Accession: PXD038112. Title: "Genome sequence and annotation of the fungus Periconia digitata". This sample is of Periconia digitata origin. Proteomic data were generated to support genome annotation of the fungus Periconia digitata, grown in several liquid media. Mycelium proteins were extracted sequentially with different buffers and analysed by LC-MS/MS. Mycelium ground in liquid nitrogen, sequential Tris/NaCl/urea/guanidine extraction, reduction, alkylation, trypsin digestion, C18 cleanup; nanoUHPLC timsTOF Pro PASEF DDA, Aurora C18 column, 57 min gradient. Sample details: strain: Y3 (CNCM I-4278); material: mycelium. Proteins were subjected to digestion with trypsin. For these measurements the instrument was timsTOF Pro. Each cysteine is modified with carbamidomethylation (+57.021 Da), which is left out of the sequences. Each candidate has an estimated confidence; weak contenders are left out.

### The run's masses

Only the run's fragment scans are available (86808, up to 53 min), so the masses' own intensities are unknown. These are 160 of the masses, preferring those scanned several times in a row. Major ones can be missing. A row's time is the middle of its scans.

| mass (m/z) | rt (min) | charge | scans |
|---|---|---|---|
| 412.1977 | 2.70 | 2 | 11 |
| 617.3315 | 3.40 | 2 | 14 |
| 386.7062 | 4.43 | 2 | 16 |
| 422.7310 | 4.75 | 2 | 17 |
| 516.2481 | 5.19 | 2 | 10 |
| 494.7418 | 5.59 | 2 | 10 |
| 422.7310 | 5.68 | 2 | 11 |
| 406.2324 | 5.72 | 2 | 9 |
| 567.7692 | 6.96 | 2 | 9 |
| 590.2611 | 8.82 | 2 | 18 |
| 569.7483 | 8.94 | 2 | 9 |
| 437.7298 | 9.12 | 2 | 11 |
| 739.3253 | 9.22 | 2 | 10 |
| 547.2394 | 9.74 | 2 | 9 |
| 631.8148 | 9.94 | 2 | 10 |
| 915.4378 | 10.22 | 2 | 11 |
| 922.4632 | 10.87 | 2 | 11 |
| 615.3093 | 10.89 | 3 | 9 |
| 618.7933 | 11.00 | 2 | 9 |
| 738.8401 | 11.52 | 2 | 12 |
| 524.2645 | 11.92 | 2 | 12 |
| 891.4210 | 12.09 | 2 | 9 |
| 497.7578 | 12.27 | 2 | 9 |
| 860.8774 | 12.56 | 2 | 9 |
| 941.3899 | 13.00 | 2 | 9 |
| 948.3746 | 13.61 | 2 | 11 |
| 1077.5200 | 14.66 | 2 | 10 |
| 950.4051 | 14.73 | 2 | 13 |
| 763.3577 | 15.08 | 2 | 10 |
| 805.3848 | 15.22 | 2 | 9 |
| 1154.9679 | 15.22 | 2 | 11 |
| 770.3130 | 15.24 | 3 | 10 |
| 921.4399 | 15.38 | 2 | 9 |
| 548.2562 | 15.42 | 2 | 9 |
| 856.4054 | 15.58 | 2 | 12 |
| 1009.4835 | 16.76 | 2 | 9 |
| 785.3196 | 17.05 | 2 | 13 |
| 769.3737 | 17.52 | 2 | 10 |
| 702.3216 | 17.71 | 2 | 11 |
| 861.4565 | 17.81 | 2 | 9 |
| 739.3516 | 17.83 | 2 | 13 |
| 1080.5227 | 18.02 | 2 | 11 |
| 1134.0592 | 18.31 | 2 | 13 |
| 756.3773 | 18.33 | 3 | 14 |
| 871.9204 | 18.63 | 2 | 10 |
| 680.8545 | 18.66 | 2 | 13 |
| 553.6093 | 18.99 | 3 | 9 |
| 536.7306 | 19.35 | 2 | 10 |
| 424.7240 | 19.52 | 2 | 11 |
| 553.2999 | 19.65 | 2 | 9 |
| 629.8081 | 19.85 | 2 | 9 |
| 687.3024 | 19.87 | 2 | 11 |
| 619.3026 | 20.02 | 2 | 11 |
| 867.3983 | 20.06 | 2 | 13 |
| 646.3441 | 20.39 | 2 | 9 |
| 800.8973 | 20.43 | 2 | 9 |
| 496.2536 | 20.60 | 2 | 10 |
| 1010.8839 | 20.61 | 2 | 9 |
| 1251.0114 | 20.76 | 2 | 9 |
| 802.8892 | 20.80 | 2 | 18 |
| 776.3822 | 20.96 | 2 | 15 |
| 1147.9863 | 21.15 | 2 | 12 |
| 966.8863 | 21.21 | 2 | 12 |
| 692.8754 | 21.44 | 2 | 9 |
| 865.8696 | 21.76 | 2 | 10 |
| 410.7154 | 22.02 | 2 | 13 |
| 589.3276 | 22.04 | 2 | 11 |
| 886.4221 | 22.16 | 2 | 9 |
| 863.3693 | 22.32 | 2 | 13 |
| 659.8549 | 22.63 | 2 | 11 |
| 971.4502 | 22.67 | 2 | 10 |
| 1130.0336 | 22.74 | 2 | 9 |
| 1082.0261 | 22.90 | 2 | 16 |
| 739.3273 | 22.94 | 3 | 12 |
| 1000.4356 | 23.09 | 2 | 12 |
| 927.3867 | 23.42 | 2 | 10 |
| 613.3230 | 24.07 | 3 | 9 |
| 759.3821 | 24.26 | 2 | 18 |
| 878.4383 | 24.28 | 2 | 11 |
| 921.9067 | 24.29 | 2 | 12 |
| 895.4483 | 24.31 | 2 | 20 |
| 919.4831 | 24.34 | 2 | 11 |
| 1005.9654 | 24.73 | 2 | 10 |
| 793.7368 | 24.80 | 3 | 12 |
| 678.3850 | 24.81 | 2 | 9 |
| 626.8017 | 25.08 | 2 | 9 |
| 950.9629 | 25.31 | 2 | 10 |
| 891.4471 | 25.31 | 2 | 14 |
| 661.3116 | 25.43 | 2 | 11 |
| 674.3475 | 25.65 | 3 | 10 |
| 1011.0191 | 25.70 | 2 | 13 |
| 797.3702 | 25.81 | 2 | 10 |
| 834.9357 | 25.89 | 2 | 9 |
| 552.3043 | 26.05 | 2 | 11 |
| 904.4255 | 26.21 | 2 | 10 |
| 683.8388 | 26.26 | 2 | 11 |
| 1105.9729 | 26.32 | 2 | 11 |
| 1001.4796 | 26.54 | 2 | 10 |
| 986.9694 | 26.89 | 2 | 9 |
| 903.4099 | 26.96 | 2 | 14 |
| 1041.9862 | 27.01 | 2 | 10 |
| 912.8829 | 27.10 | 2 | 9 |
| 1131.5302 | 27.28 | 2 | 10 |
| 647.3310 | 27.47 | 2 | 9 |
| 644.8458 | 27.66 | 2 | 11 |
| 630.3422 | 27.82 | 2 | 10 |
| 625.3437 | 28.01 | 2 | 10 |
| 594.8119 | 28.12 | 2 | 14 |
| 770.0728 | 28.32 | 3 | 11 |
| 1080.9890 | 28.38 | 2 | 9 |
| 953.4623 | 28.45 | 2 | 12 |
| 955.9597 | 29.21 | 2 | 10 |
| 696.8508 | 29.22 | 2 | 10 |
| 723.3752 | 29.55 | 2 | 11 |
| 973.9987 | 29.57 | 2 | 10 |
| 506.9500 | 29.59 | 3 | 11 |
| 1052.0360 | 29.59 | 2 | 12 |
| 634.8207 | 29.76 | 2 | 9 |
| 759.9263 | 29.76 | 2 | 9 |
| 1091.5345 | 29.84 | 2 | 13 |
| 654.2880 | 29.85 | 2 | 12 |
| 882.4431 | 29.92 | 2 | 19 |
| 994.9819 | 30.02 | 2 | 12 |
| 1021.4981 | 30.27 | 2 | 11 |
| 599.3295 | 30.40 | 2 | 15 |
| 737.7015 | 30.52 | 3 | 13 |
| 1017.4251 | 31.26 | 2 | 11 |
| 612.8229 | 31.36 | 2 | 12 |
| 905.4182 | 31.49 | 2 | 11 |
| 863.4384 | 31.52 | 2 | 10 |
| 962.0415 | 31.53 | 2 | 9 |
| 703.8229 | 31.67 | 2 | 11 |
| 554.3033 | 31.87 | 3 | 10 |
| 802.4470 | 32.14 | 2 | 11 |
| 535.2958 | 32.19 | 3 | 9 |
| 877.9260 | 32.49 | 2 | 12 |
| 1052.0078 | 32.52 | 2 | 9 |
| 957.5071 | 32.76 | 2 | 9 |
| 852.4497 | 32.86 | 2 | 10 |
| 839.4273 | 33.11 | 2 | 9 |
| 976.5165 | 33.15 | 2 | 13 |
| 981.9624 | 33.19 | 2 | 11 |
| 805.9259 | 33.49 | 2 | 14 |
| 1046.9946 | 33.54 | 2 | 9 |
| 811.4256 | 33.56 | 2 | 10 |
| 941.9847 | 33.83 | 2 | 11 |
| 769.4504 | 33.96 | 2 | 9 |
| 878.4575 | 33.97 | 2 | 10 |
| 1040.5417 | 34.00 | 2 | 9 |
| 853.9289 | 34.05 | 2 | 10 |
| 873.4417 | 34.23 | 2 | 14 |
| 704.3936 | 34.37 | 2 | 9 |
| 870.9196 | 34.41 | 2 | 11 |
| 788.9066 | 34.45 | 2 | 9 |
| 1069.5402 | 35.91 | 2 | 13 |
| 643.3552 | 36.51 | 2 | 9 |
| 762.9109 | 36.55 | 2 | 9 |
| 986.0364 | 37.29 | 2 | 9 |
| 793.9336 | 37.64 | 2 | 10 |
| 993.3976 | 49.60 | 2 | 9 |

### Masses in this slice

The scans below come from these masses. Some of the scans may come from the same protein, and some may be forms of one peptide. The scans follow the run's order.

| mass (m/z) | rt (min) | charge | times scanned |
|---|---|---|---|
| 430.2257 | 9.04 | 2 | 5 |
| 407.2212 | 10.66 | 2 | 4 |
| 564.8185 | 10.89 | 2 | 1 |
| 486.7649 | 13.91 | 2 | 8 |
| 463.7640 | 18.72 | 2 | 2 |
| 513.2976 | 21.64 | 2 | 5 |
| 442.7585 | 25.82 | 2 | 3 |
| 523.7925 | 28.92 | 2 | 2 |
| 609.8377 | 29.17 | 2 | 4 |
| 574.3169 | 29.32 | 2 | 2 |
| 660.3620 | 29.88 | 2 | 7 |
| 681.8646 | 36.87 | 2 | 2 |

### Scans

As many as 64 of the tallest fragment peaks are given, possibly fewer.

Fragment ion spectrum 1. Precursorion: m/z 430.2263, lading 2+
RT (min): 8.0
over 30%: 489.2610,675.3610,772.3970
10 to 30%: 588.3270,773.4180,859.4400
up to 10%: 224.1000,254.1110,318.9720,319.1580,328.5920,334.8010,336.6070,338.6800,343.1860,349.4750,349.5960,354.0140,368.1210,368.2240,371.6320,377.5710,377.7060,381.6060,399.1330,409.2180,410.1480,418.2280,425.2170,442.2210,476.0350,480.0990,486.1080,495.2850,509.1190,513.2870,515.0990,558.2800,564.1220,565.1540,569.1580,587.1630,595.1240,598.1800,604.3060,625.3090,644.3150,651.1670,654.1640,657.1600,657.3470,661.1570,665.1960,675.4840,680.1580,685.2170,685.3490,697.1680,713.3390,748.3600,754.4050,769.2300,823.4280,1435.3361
Peaks accounted for: 254.1110 -> b3-18, 319.1580 -> y3, 377.7060 -> y8-18^2, 418.2280 -> y4, 442.2210 -> b5, 489.2610 -> y5, 588.3270 -> y6, 657.3470 -> y7-18, 675.3610 -> y7, 685.3490 -> a8, 713.3390 -> b8, 754.4050 -> y8-18, 859.4400 -> prec
Best candidate: SPSVAVGDK
Confidence: firm
Source protein: 20 kDa chaperonin, chloroplastic (PDIGIT_LOCUS1107, A0A9W4XGW3)

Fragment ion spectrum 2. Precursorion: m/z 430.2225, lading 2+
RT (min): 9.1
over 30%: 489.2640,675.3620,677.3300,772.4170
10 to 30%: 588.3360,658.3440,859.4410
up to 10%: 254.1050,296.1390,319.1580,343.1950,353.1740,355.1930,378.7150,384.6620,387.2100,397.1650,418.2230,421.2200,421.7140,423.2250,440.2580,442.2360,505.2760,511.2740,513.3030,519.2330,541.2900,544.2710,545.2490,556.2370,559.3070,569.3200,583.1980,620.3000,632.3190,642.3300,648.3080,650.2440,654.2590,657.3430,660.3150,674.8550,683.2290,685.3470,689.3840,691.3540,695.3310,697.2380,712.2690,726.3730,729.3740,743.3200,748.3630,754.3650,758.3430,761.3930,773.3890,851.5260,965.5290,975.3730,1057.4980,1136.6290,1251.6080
Same precursor as scan 1. Recurring here: that scan's y3, y4, y5, y6 and y7.
Peaks accounted for: 319.1580 -> y3, 353.1740 -> b4-18, 355.1930 -> internal PSVA, 418.2230 -> y4, 421.2200 -> prec-18^2, 421.7140 -> prec-17^2, 442.2360 -> b5, 489.2640 -> y5, 513.3030 -> a6, 541.2900 -> b6, 588.3360 -> y6, 657.3430 -> y7-18, 658.3440 -> y7-17, 675.3620 -> y7, 695.3310 -> b8-18, 772.4170 -> y8, 859.4410 -> prec
Best candidate: SPSVAVGDK
Confidence: firm
Source protein: 20 kDa chaperonin, chloroplastic (PDIGIT_LOCUS1107, A0A9W4XGW3)

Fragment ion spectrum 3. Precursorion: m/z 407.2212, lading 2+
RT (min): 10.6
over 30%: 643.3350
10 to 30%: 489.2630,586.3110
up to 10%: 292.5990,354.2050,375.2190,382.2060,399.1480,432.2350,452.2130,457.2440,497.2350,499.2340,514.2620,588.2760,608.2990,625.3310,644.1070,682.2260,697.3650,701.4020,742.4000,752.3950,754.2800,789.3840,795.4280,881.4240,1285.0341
Peaks accounted for: 375.2190 -> y3, 382.2060 -> b5, 432.2350 -> y4, 489.2630 -> y5, 586.3110 -> y6, 625.3310 -> y7-18, 643.3350 -> y7, 742.4000 -> y8
Best candidate: AVGPGGLDK
Confidence: firm
Source protein: 20 kDa chaperonin, chloroplastic (PDIGIT_LOCUS1107, A0A9W4XGW3)

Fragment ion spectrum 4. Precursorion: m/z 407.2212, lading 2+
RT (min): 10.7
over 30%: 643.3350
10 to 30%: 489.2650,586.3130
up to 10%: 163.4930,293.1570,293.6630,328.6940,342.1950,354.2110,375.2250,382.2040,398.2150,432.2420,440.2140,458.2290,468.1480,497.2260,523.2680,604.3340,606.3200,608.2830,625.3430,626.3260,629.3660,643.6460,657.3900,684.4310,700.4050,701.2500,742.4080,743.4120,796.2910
The same precursor as scan 3 and at about the same time. The peaks in common include that scan's b5, y3, y4, y5, y6, y7 and y8.
Peaks accounted for: 293.6630 -> y6^2, 354.2110 -> a5, 375.2250 -> y3, 382.2040 -> b5, 398.2150 -> prec-18^2, 432.2420 -> y4, 440.2140 -> internal PGGLD, 489.2650 -> y5, 586.3130 -> y6, 626.3260 -> y7-17, 643.3350 -> y7, 742.4080 -> y8
Best candidate: AVGPGGLDK
Confidence: firm
Source protein: 20 kDa chaperonin, chloroplastic (PDIGIT_LOCUS1107, A0A9W4XGW3)

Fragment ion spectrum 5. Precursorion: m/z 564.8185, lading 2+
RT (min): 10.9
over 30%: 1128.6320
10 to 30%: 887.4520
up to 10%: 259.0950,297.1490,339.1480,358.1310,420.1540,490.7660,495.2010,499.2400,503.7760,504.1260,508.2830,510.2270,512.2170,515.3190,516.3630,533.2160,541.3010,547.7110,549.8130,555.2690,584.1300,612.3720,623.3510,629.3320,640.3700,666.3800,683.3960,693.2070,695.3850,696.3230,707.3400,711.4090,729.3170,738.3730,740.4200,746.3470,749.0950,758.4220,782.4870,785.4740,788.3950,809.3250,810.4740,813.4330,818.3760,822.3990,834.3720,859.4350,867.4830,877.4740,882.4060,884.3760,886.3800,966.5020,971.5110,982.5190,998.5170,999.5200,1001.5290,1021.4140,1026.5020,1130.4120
Peaks accounted for: 541.3010 -> b5, 612.3720 -> a6, 623.3510 -> b6-17, 640.3700 -> b6, 711.4090 -> b7, 810.4740 -> b8, 859.4350 -> y9, 867.4830 -> b9, 982.5190 -> b10
Best candidate: RISPSVAVGDK
Confidence: good
Source protein: 20 kDa chaperonin, chloroplastic (PDIGIT_LOCUS1107, A0A9W4XGW3)

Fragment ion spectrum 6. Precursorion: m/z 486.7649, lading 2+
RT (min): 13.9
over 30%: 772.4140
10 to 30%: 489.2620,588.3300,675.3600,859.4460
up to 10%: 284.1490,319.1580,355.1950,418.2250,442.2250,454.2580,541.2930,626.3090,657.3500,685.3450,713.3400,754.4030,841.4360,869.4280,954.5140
Against scan 1, the neutral mass is about 113.08 Da heavier. The peaks in common include scan 1's y3, y4, y5, y6 and y7.
Peaks accounted for: 319.1580 -> y3, 355.1950 -> internal PSVA, 418.2250 -> y4, 454.2580 -> internal PSVAV, 489.2620 -> y5, 588.3300 -> y6, 657.3500 -> y7-18, 675.3600 -> y7, 754.4030 -> y8-18, 772.4140 -> y8, 841.4360 -> y9-18, 859.4460 -> y9
Best candidate: ISPSVAVGDK
Confidence: firm
Source protein: 20 kDa chaperonin, chloroplastic (PDIGIT_LOCUS1107, A0A9W4XGW3)

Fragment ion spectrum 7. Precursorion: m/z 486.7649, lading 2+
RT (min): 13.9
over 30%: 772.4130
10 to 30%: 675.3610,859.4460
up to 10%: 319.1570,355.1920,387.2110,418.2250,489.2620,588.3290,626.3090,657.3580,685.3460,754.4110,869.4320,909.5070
Same precursor as scan 6 and at about the same time. Shared peaks include that scan's y3, y4, y5, y6, y7, y8 and y9.
Peaks accounted for: 319.1570 -> y3, 355.1920 -> internal PSVA, 418.2250 -> y4, 489.2620 -> y5, 588.3290 -> y6, 675.3610 -> y7, 772.4130 -> y8, 859.4460 -> y9
Best candidate: ISPSVAVGDK
Confidence: firm
Source protein: 20 kDa chaperonin, chloroplastic (PDIGIT_LOCUS1107, A0A9W4XGW3)

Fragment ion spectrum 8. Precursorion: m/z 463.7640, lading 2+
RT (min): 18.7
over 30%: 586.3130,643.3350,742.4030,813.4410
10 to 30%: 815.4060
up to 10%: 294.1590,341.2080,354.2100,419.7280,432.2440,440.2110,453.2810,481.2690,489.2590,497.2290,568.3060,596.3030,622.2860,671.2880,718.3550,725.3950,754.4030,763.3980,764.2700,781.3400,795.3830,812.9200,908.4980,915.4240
Compared with scan 3, this peptide measures about 113.09 Da heavier. Shared peaks include scan 3's y4, y5, y6, y7 and y8.
Peaks accounted for: 432.2440 -> y4, 440.2110 -> internal PGGLD, 489.2590 -> y5, 568.3060 -> y6-18, 586.3130 -> y6, 643.3350 -> y7, 742.4030 -> y8, 813.4410 -> y9
Best candidate: LAVGPGGLDK
Confidence: firm
Source protein: 20 kDa chaperonin, chloroplastic (PDIGIT_LOCUS1107, A0A9W4XGW3)

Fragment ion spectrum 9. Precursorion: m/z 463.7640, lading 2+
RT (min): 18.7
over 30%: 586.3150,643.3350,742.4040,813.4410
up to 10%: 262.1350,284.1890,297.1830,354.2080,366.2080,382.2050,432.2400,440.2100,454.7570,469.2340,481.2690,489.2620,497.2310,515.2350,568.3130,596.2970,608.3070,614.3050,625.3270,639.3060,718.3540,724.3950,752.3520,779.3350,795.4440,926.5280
The same precursor as scan 8 and at about the same time. Shared peaks include scan 8's y4, y5, y6, y7, y8 and y9.
Peaks accounted for: 262.1350 -> y2, 432.2400 -> y4, 440.2100 -> internal PGGLD, 454.7570 -> prec-18^2, 489.2620 -> y5, 586.3150 -> y6, 625.3270 -> y7-18, 643.3350 -> y7, 724.3950 -> y8-18, 742.4040 -> y8, 813.4410 -> y9, 926.5280 -> prec
Best candidate: LAVGPGGLDK
Confidence: firm
Source protein: 20 kDa chaperonin, chloroplastic (PDIGIT_LOCUS1107, A0A9W4XGW3)

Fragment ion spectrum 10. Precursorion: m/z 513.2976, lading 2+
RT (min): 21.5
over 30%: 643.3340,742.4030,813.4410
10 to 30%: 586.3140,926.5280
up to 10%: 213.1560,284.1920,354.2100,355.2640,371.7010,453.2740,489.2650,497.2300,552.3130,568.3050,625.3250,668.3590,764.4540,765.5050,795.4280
Against scan 8, this peptide measures about 99.07 Da heavier. The peaks in common include that scan's y5, y6, y7, y8 and y9.
Peaks accounted for: 213.1560 -> b2, 284.1920 -> b3, 371.7010 -> y8^2, 489.2650 -> y5, 568.3050 -> y6-18, 586.3140 -> y6, 625.3250 -> y7-18, 643.3340 -> y7, 742.4030 -> y8, 764.4540 -> b9, 795.4280 -> y9-18, 813.4410 -> y9, 926.5280 -> y10
Best candidate: VLAVGPGGLDK
Confidence: firm
Source protein: 20 kDa chaperonin, chloroplastic (PDIGIT_LOCUS1107, A0A9W4XGW3)

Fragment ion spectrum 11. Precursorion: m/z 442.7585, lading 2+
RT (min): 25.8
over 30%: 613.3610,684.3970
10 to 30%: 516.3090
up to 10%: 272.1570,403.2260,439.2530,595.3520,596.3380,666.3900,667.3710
Peaks accounted for: 272.1570 -> b3, 403.2260 -> y3, 439.2530 -> internal PLLD, 516.3090 -> y4, 595.3520 -> y5-18, 596.3380 -> y5-17, 613.3610 -> y5, 666.3900 -> y6-18, 667.3710 -> y6-17, 684.3970 -> y6
Best candidate: SIAPLLDR
Confidence: firm
Source protein: 20 kDa chaperonin, chloroplastic (PDIGIT_LOCUS1107, A0A9W4XGW3)

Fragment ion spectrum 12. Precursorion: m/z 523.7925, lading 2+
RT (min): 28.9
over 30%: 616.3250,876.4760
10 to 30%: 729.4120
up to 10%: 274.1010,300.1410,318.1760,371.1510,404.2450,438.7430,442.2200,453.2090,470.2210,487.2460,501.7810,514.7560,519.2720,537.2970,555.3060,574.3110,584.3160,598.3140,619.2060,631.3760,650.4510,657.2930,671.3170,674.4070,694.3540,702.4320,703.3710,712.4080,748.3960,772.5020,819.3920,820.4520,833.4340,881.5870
Peaks accounted for: 274.1010 -> internal DSA, 318.1760 -> b3, 371.1510 -> internal PDSA, 404.2450 -> y4, 438.7430 -> y8^2, 470.2210 -> internal PDSAV, 519.2720 -> y5, 598.3140 -> y6-18, 616.3250 -> y6, 729.4120 -> y7, 876.4760 -> y8
Best candidate: GIFLPDSAVK
Confidence: firm
Source protein: 20 kDa chaperonin, chloroplastic (PDIGIT_LOCUS1107, A0A9W4XGW3)

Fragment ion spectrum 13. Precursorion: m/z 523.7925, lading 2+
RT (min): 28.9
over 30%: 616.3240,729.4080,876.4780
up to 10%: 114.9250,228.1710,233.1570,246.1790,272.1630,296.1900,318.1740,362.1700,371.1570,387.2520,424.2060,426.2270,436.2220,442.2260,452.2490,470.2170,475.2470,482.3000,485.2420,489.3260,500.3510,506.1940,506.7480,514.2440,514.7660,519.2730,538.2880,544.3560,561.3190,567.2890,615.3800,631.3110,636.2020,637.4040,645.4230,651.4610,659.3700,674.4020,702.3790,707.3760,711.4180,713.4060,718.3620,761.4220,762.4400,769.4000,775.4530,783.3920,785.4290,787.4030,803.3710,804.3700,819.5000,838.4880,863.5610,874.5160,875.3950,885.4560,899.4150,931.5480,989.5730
The same precursor as scan 12 and at about the same time. Shared peaks include that scan's y5, y6, y7 and y8.
Peaks accounted for: 228.1710 -> y2-18, 246.1790 -> y2, 470.2170 -> internal PDSAV, 519.2730 -> y5, 616.3240 -> y6, 729.4080 -> y7, 783.3920 -> b8-18, 876.4780 -> y8
Best candidate: GIFLPDSAVK
Confidence: firm
Source protein: 20 kDa chaperonin, chloroplastic (PDIGIT_LOCUS1107, A0A9W4XGW3)

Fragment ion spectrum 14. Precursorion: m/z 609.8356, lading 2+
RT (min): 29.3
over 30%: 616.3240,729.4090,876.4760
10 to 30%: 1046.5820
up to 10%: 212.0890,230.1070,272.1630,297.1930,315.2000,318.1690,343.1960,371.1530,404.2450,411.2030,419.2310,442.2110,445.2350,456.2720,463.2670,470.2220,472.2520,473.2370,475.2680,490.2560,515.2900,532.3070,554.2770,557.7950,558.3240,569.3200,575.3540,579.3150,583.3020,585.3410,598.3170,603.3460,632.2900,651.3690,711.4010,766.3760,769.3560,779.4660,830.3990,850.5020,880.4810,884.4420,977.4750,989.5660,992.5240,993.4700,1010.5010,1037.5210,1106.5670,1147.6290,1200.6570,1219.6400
Against scan 12, this peptide measures about 172.09 Da heavier. Shared peaks include scan 12's y4, y6, y7 and y8.
Peaks accounted for: 315.2000 -> a4, 343.1960 -> b4, 371.1530 -> internal PDSA, 404.2450 -> y4, 470.2220 -> internal PDSAV, 472.2520 -> b5-18, 473.2370 -> internal FLPD, 575.3540 -> a6, 585.3410 -> b6-18, 598.3170 -> y6-18, 603.3460 -> b6, 616.3240 -> y6, 711.4010 -> y7-18, 729.4090 -> y7, 876.4760 -> y8, 884.4420 -> b9-18, 989.5660 -> y9, 1046.5820 -> y10, 1147.6290 -> y11
Best candidate: ATGIFLPDSAVK
Confidence: firm
Source protein: 20 kDa chaperonin, chloroplastic (PDIGIT_LOCUS1107, A0A9W4XGW3)

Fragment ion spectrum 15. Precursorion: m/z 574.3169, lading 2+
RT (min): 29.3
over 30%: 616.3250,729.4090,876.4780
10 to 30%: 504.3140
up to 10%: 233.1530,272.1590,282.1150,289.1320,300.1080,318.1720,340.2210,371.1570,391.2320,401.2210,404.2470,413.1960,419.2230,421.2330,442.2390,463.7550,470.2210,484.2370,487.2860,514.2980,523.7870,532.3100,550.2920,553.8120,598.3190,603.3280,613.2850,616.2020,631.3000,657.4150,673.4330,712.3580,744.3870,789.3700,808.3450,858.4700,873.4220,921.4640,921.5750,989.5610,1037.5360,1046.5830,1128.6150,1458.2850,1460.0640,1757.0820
Against scan 14, the neutral mass is about 71.04 Da lighter. Shared peaks include that scan's y4, y6, y7, y8, y9 and y10. Shifted by that mass: scan 14's b4 to 272.1590 (b3 here), b6 to 532.3100 (b5 here).
Peaks accounted for: 272.1590 -> b3, 391.2320 -> a4, 404.2470 -> y4, 419.2230 -> b4, 470.2210 -> internal PDSAV, 504.3140 -> a5, 514.2980 -> b5-18, 532.3100 -> b5, 598.3190 -> y6-18, 616.3250 -> y6, 729.4090 -> y7, 744.3870 -> b7, 858.4700 -> y8-18, 876.4780 -> y8, 989.5610 -> y9, 1046.5830 -> y10
Best candidate: TGIFLPDSAVK
Confidence: firm
Source protein: 20 kDa chaperonin, chloroplastic (PDIGIT_LOCUS1107, A0A9W4XGW3)

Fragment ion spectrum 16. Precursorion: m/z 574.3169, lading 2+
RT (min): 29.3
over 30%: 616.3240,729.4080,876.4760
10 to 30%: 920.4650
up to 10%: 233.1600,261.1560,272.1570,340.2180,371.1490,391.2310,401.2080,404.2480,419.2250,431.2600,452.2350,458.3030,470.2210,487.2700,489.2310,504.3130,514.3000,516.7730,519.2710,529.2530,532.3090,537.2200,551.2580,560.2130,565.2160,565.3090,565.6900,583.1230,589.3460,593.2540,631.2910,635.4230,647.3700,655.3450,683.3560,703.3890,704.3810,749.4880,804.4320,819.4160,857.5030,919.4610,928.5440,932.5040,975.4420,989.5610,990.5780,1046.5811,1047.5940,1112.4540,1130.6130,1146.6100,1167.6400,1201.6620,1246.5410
The same precursor as scan 15 and at about the same time. Recurring here: scan 15's b4, b5, y4, y6, y7, y8, y9 and y10.
Peaks accounted for: 261.1560 -> internal IF, 272.1570 -> b3, 391.2310 -> a4, 404.2480 -> y4, 419.2250 -> b4, 431.2600 -> internal GIFL, 470.2210 -> internal PDSAV, 504.3130 -> a5, 514.3000 -> b5-18, 519.2710 -> y5, 532.3090 -> b5, 565.3090 -> prec-18^2, 616.3240 -> y6, 729.4080 -> y7, 876.4760 -> y8, 989.5610 -> y9, 1046.5811 -> y10
Best candidate: TGIFLPDSAVK
Confidence: firm
Source protein: 20 kDa chaperonin, chloroplastic (PDIGIT_LOCUS1107, A0A9W4XGW3)

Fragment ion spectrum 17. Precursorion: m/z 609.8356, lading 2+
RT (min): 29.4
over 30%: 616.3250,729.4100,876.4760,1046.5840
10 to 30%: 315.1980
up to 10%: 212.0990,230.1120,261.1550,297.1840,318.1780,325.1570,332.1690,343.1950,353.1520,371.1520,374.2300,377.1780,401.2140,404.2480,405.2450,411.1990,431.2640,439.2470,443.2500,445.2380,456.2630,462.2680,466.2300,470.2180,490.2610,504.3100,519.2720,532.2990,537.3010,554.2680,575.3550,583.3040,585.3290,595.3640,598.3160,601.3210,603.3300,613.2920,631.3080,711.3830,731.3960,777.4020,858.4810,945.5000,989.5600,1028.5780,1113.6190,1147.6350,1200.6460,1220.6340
The same precursor as scan 14 and at about the same time. The peaks in common include that scan's b4, y4, y6, y7, y8, y9, y10 and y11.
Peaks accounted for: 212.0990 -> b3-18, 230.1120 -> b3, 315.1980 -> a4, 318.1780 -> internal GIF, 343.1950 -> b4, 371.1520 -> internal PDSA, 404.2480 -> y4, 431.2640 -> internal GIFL, 462.2680 -> a5, 470.2180 -> internal PDSAV, 490.2610 -> b5, 519.2720 -> y5, 598.3160 -> y6-18, 601.3210 -> prec-17^2, 616.3250 -> y6, 729.4100 -> y7, 876.4760 -> y8, 989.5600 -> y9, 1028.5780 -> y10-18, 1046.5840 -> y10, 1147.6350 -> y11
Best candidate: ATGIFLPDSAVK
Confidence: firm
Source protein: 20 kDa chaperonin, chloroplastic (PDIGIT_LOCUS1107, A0A9W4XGW3)

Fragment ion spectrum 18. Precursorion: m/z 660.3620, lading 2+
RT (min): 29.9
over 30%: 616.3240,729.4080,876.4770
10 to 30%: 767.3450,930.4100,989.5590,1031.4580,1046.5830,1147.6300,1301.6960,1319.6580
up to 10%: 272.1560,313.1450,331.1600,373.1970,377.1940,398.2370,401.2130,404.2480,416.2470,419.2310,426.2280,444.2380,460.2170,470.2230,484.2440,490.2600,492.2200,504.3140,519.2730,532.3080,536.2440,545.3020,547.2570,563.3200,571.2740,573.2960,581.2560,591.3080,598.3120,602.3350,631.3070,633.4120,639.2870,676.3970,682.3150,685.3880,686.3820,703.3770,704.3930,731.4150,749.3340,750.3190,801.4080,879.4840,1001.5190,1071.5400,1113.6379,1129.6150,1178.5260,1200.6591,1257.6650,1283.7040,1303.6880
Compared with scan 14, this peptide measures about 101.05 Da heavier. The peaks in common include that scan's y4, y6, y7, y8, y9, y10 and y11. Shifted by that mass: that scan's b4 to 444.2380 (b5 here), b6 to 704.3930 (b7 here).
Peaks accounted for: 272.1560 -> internal TGI, 313.1450 -> b4-18, 331.1600 -> b4, 404.2480 -> y4, 416.2470 -> a5, 426.2280 -> b5-18, 444.2380 -> b5, 470.2230 -> internal PDSAV, 519.2730 -> y5, 573.2960 -> b6-18, 591.3080 -> b6, 598.3120 -> y6-18, 616.3240 -> y6, 676.3970 -> a7, 686.3820 -> b7-18, 704.3930 -> b7, 729.4080 -> y7, 876.4770 -> y8, 989.5590 -> y9, 1046.5830 -> y10, 1129.6150 -> y11-18, 1147.6300 -> y11, 1200.6591 -> y12-18
Best candidate: TATGIFLPDSAVK
Confidence: firm
Source protein: 20 kDa chaperonin, chloroplastic (PDIGIT_LOCUS1107, A0A9W4XGW3)
Looks chimeric with: AAFTYQFDAMR, 2+, precursor 660.80. Ions: 377.1940 -> y3, 492.2200 -> y4, 639.2870 -> y5, 682.3150 -> b6, 767.3450 -> y6, 930.4100 -> y7, 1031.4580 -> y8, 1178.5260 -> y9

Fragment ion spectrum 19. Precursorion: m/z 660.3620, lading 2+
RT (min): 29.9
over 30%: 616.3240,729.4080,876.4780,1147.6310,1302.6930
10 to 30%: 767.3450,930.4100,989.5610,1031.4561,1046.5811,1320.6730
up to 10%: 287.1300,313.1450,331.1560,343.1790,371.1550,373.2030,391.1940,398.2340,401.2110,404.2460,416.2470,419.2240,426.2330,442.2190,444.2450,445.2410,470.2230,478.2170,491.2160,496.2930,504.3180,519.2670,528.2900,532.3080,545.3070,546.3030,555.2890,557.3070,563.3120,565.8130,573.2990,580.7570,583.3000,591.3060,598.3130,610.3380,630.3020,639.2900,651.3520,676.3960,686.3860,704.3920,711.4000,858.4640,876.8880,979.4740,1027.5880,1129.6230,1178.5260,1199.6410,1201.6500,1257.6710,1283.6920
The same precursor as scan 18 and at about the same time. Recurring here: that scan's y4, y5, y6, y7, y8, y9, y10 and y11.
Peaks accounted for: 313.1450 -> b4-18, 331.1560 -> b4, 371.1550 -> internal PDSA, 404.2460 -> y4, 416.2470 -> a5, 419.2240 -> internal TGIF, 426.2330 -> b5-18, 444.2450 -> b5, 470.2230 -> internal PDSAV, 519.2670 -> y5, 563.3120 -> a6, 565.8130 -> y11-17^2, 573.2990 -> b6-18, 591.3060 -> b6, 598.3130 -> y6-18, 616.3240 -> y6, 651.3520 -> prec-18^2, 676.3960 -> a7, 686.3860 -> b7-18, 704.3920 -> b7, 711.4000 -> y7-18, 729.4080 -> y7, 858.4640 -> y8-18, 876.4780 -> y8, 989.5610 -> y9, 1046.5811 -> y10, 1129.6230 -> y11-18, 1147.6310 -> y11, 1201.6500 -> y12-17
Best candidate: TATGIFLPDSAVK
Confidence: firm
Source protein: 20 kDa chaperonin, chloroplastic (PDIGIT_LOCUS1107, A0A9W4XGW3)
Looks chimeric with: AAFTYQFDAMR, 2+, precursor 660.80. Ions: 391.1940 -> b4, 639.2900 -> y5, 767.3450 -> y6, 930.4100 -> y7, 1031.4561 -> y8, 1178.5260 -> y9

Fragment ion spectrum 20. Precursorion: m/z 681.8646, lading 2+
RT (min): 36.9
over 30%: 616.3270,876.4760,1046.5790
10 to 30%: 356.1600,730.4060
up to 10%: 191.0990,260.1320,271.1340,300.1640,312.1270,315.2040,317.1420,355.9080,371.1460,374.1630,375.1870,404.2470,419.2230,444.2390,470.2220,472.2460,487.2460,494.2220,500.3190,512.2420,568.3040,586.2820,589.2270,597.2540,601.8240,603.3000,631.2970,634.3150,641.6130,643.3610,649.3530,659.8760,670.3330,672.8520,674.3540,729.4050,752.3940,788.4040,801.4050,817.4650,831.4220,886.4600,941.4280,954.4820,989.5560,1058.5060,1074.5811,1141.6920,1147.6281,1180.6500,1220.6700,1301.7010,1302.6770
Compared with scan 18, the neutral mass is about 43.01 Da heavier. Recurring here: that scan's y4, y6, y7, y8, y9, y10 and y11. Moved by the same mass: that scan's b4 to 374.1630, b5 to 487.2460, b6 to 634.3150.
Peaks accounted for: 317.1420 -> b3, 374.1630 -> b4, 404.2470 -> y4, 419.2230 -> internal TGIF, 470.2220 -> internal PDSAV, 487.2460 -> b5, 616.3270 -> y6, 634.3150 -> b6, 672.8520 -> prec-18^2, 729.4050 -> y7, 876.4760 -> y8, 989.5560 -> y9, 1046.5790 -> y10, 1147.6281 -> y11
Best candidate: (+43.01)-TATGIFLPDSAVK
Confidence: good
Source protein: 20 kDa chaperonin, chloroplastic (PDIGIT_LOCUS1107, A0A9W4XGW3)

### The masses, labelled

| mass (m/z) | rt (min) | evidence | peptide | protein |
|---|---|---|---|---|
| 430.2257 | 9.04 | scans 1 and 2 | SPSVAVGDK | 20 kDa chaperonin, chloroplastic (A0A9W4XGW3) |
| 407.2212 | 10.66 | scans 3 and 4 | AVGPGGLDK | 20 kDa chaperonin, chloroplastic (A0A9W4XGW3) |
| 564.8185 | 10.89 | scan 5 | RISPSVAVGDK | 20 kDa chaperonin, chloroplastic (A0A9W4XGW3) |
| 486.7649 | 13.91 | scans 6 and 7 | ISPSVAVGDK | 20 kDa chaperonin, chloroplastic (A0A9W4XGW3) |
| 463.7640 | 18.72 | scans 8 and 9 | LAVGPGGLDK | 20 kDa chaperonin, chloroplastic (A0A9W4XGW3) |
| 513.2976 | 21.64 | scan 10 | VLAVGPGGLDK | 20 kDa chaperonin, chloroplastic (A0A9W4XGW3) |
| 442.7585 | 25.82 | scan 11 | SIAPLLDR | 20 kDa chaperonin, chloroplastic (A0A9W4XGW3) |
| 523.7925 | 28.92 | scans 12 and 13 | GIFLPDSAVK | 20 kDa chaperonin, chloroplastic (A0A9W4XGW3) |
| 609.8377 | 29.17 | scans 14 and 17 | ATGIFLPDSAVK | 20 kDa chaperonin, chloroplastic (A0A9W4XGW3) |
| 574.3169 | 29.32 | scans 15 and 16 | TGIFLPDSAVK | 20 kDa chaperonin, chloroplastic (A0A9W4XGW3) |
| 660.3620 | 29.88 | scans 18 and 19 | TATGIFLPDSAVK | 20 kDa chaperonin, chloroplastic (A0A9W4XGW3) |
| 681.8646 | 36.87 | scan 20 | (+43.01)-TATGIFLPDSAVK | 20 kDa chaperonin, chloroplastic (A0A9W4XGW3) |

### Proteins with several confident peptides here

- Scans 1, 2, 3, 4, 5, 6, 7, 8, 9, 10, 11, 12, 13, 14, 15, 16, 17, 18, 19 and 20: 11 peptides of 20 kDa chaperonin, chloroplastic (PDIGIT_LOCUS1107, A0A9W4XGW3). These scans cover residues 9-16, 28-40, 47-57 and 61-71 of its 88 residues.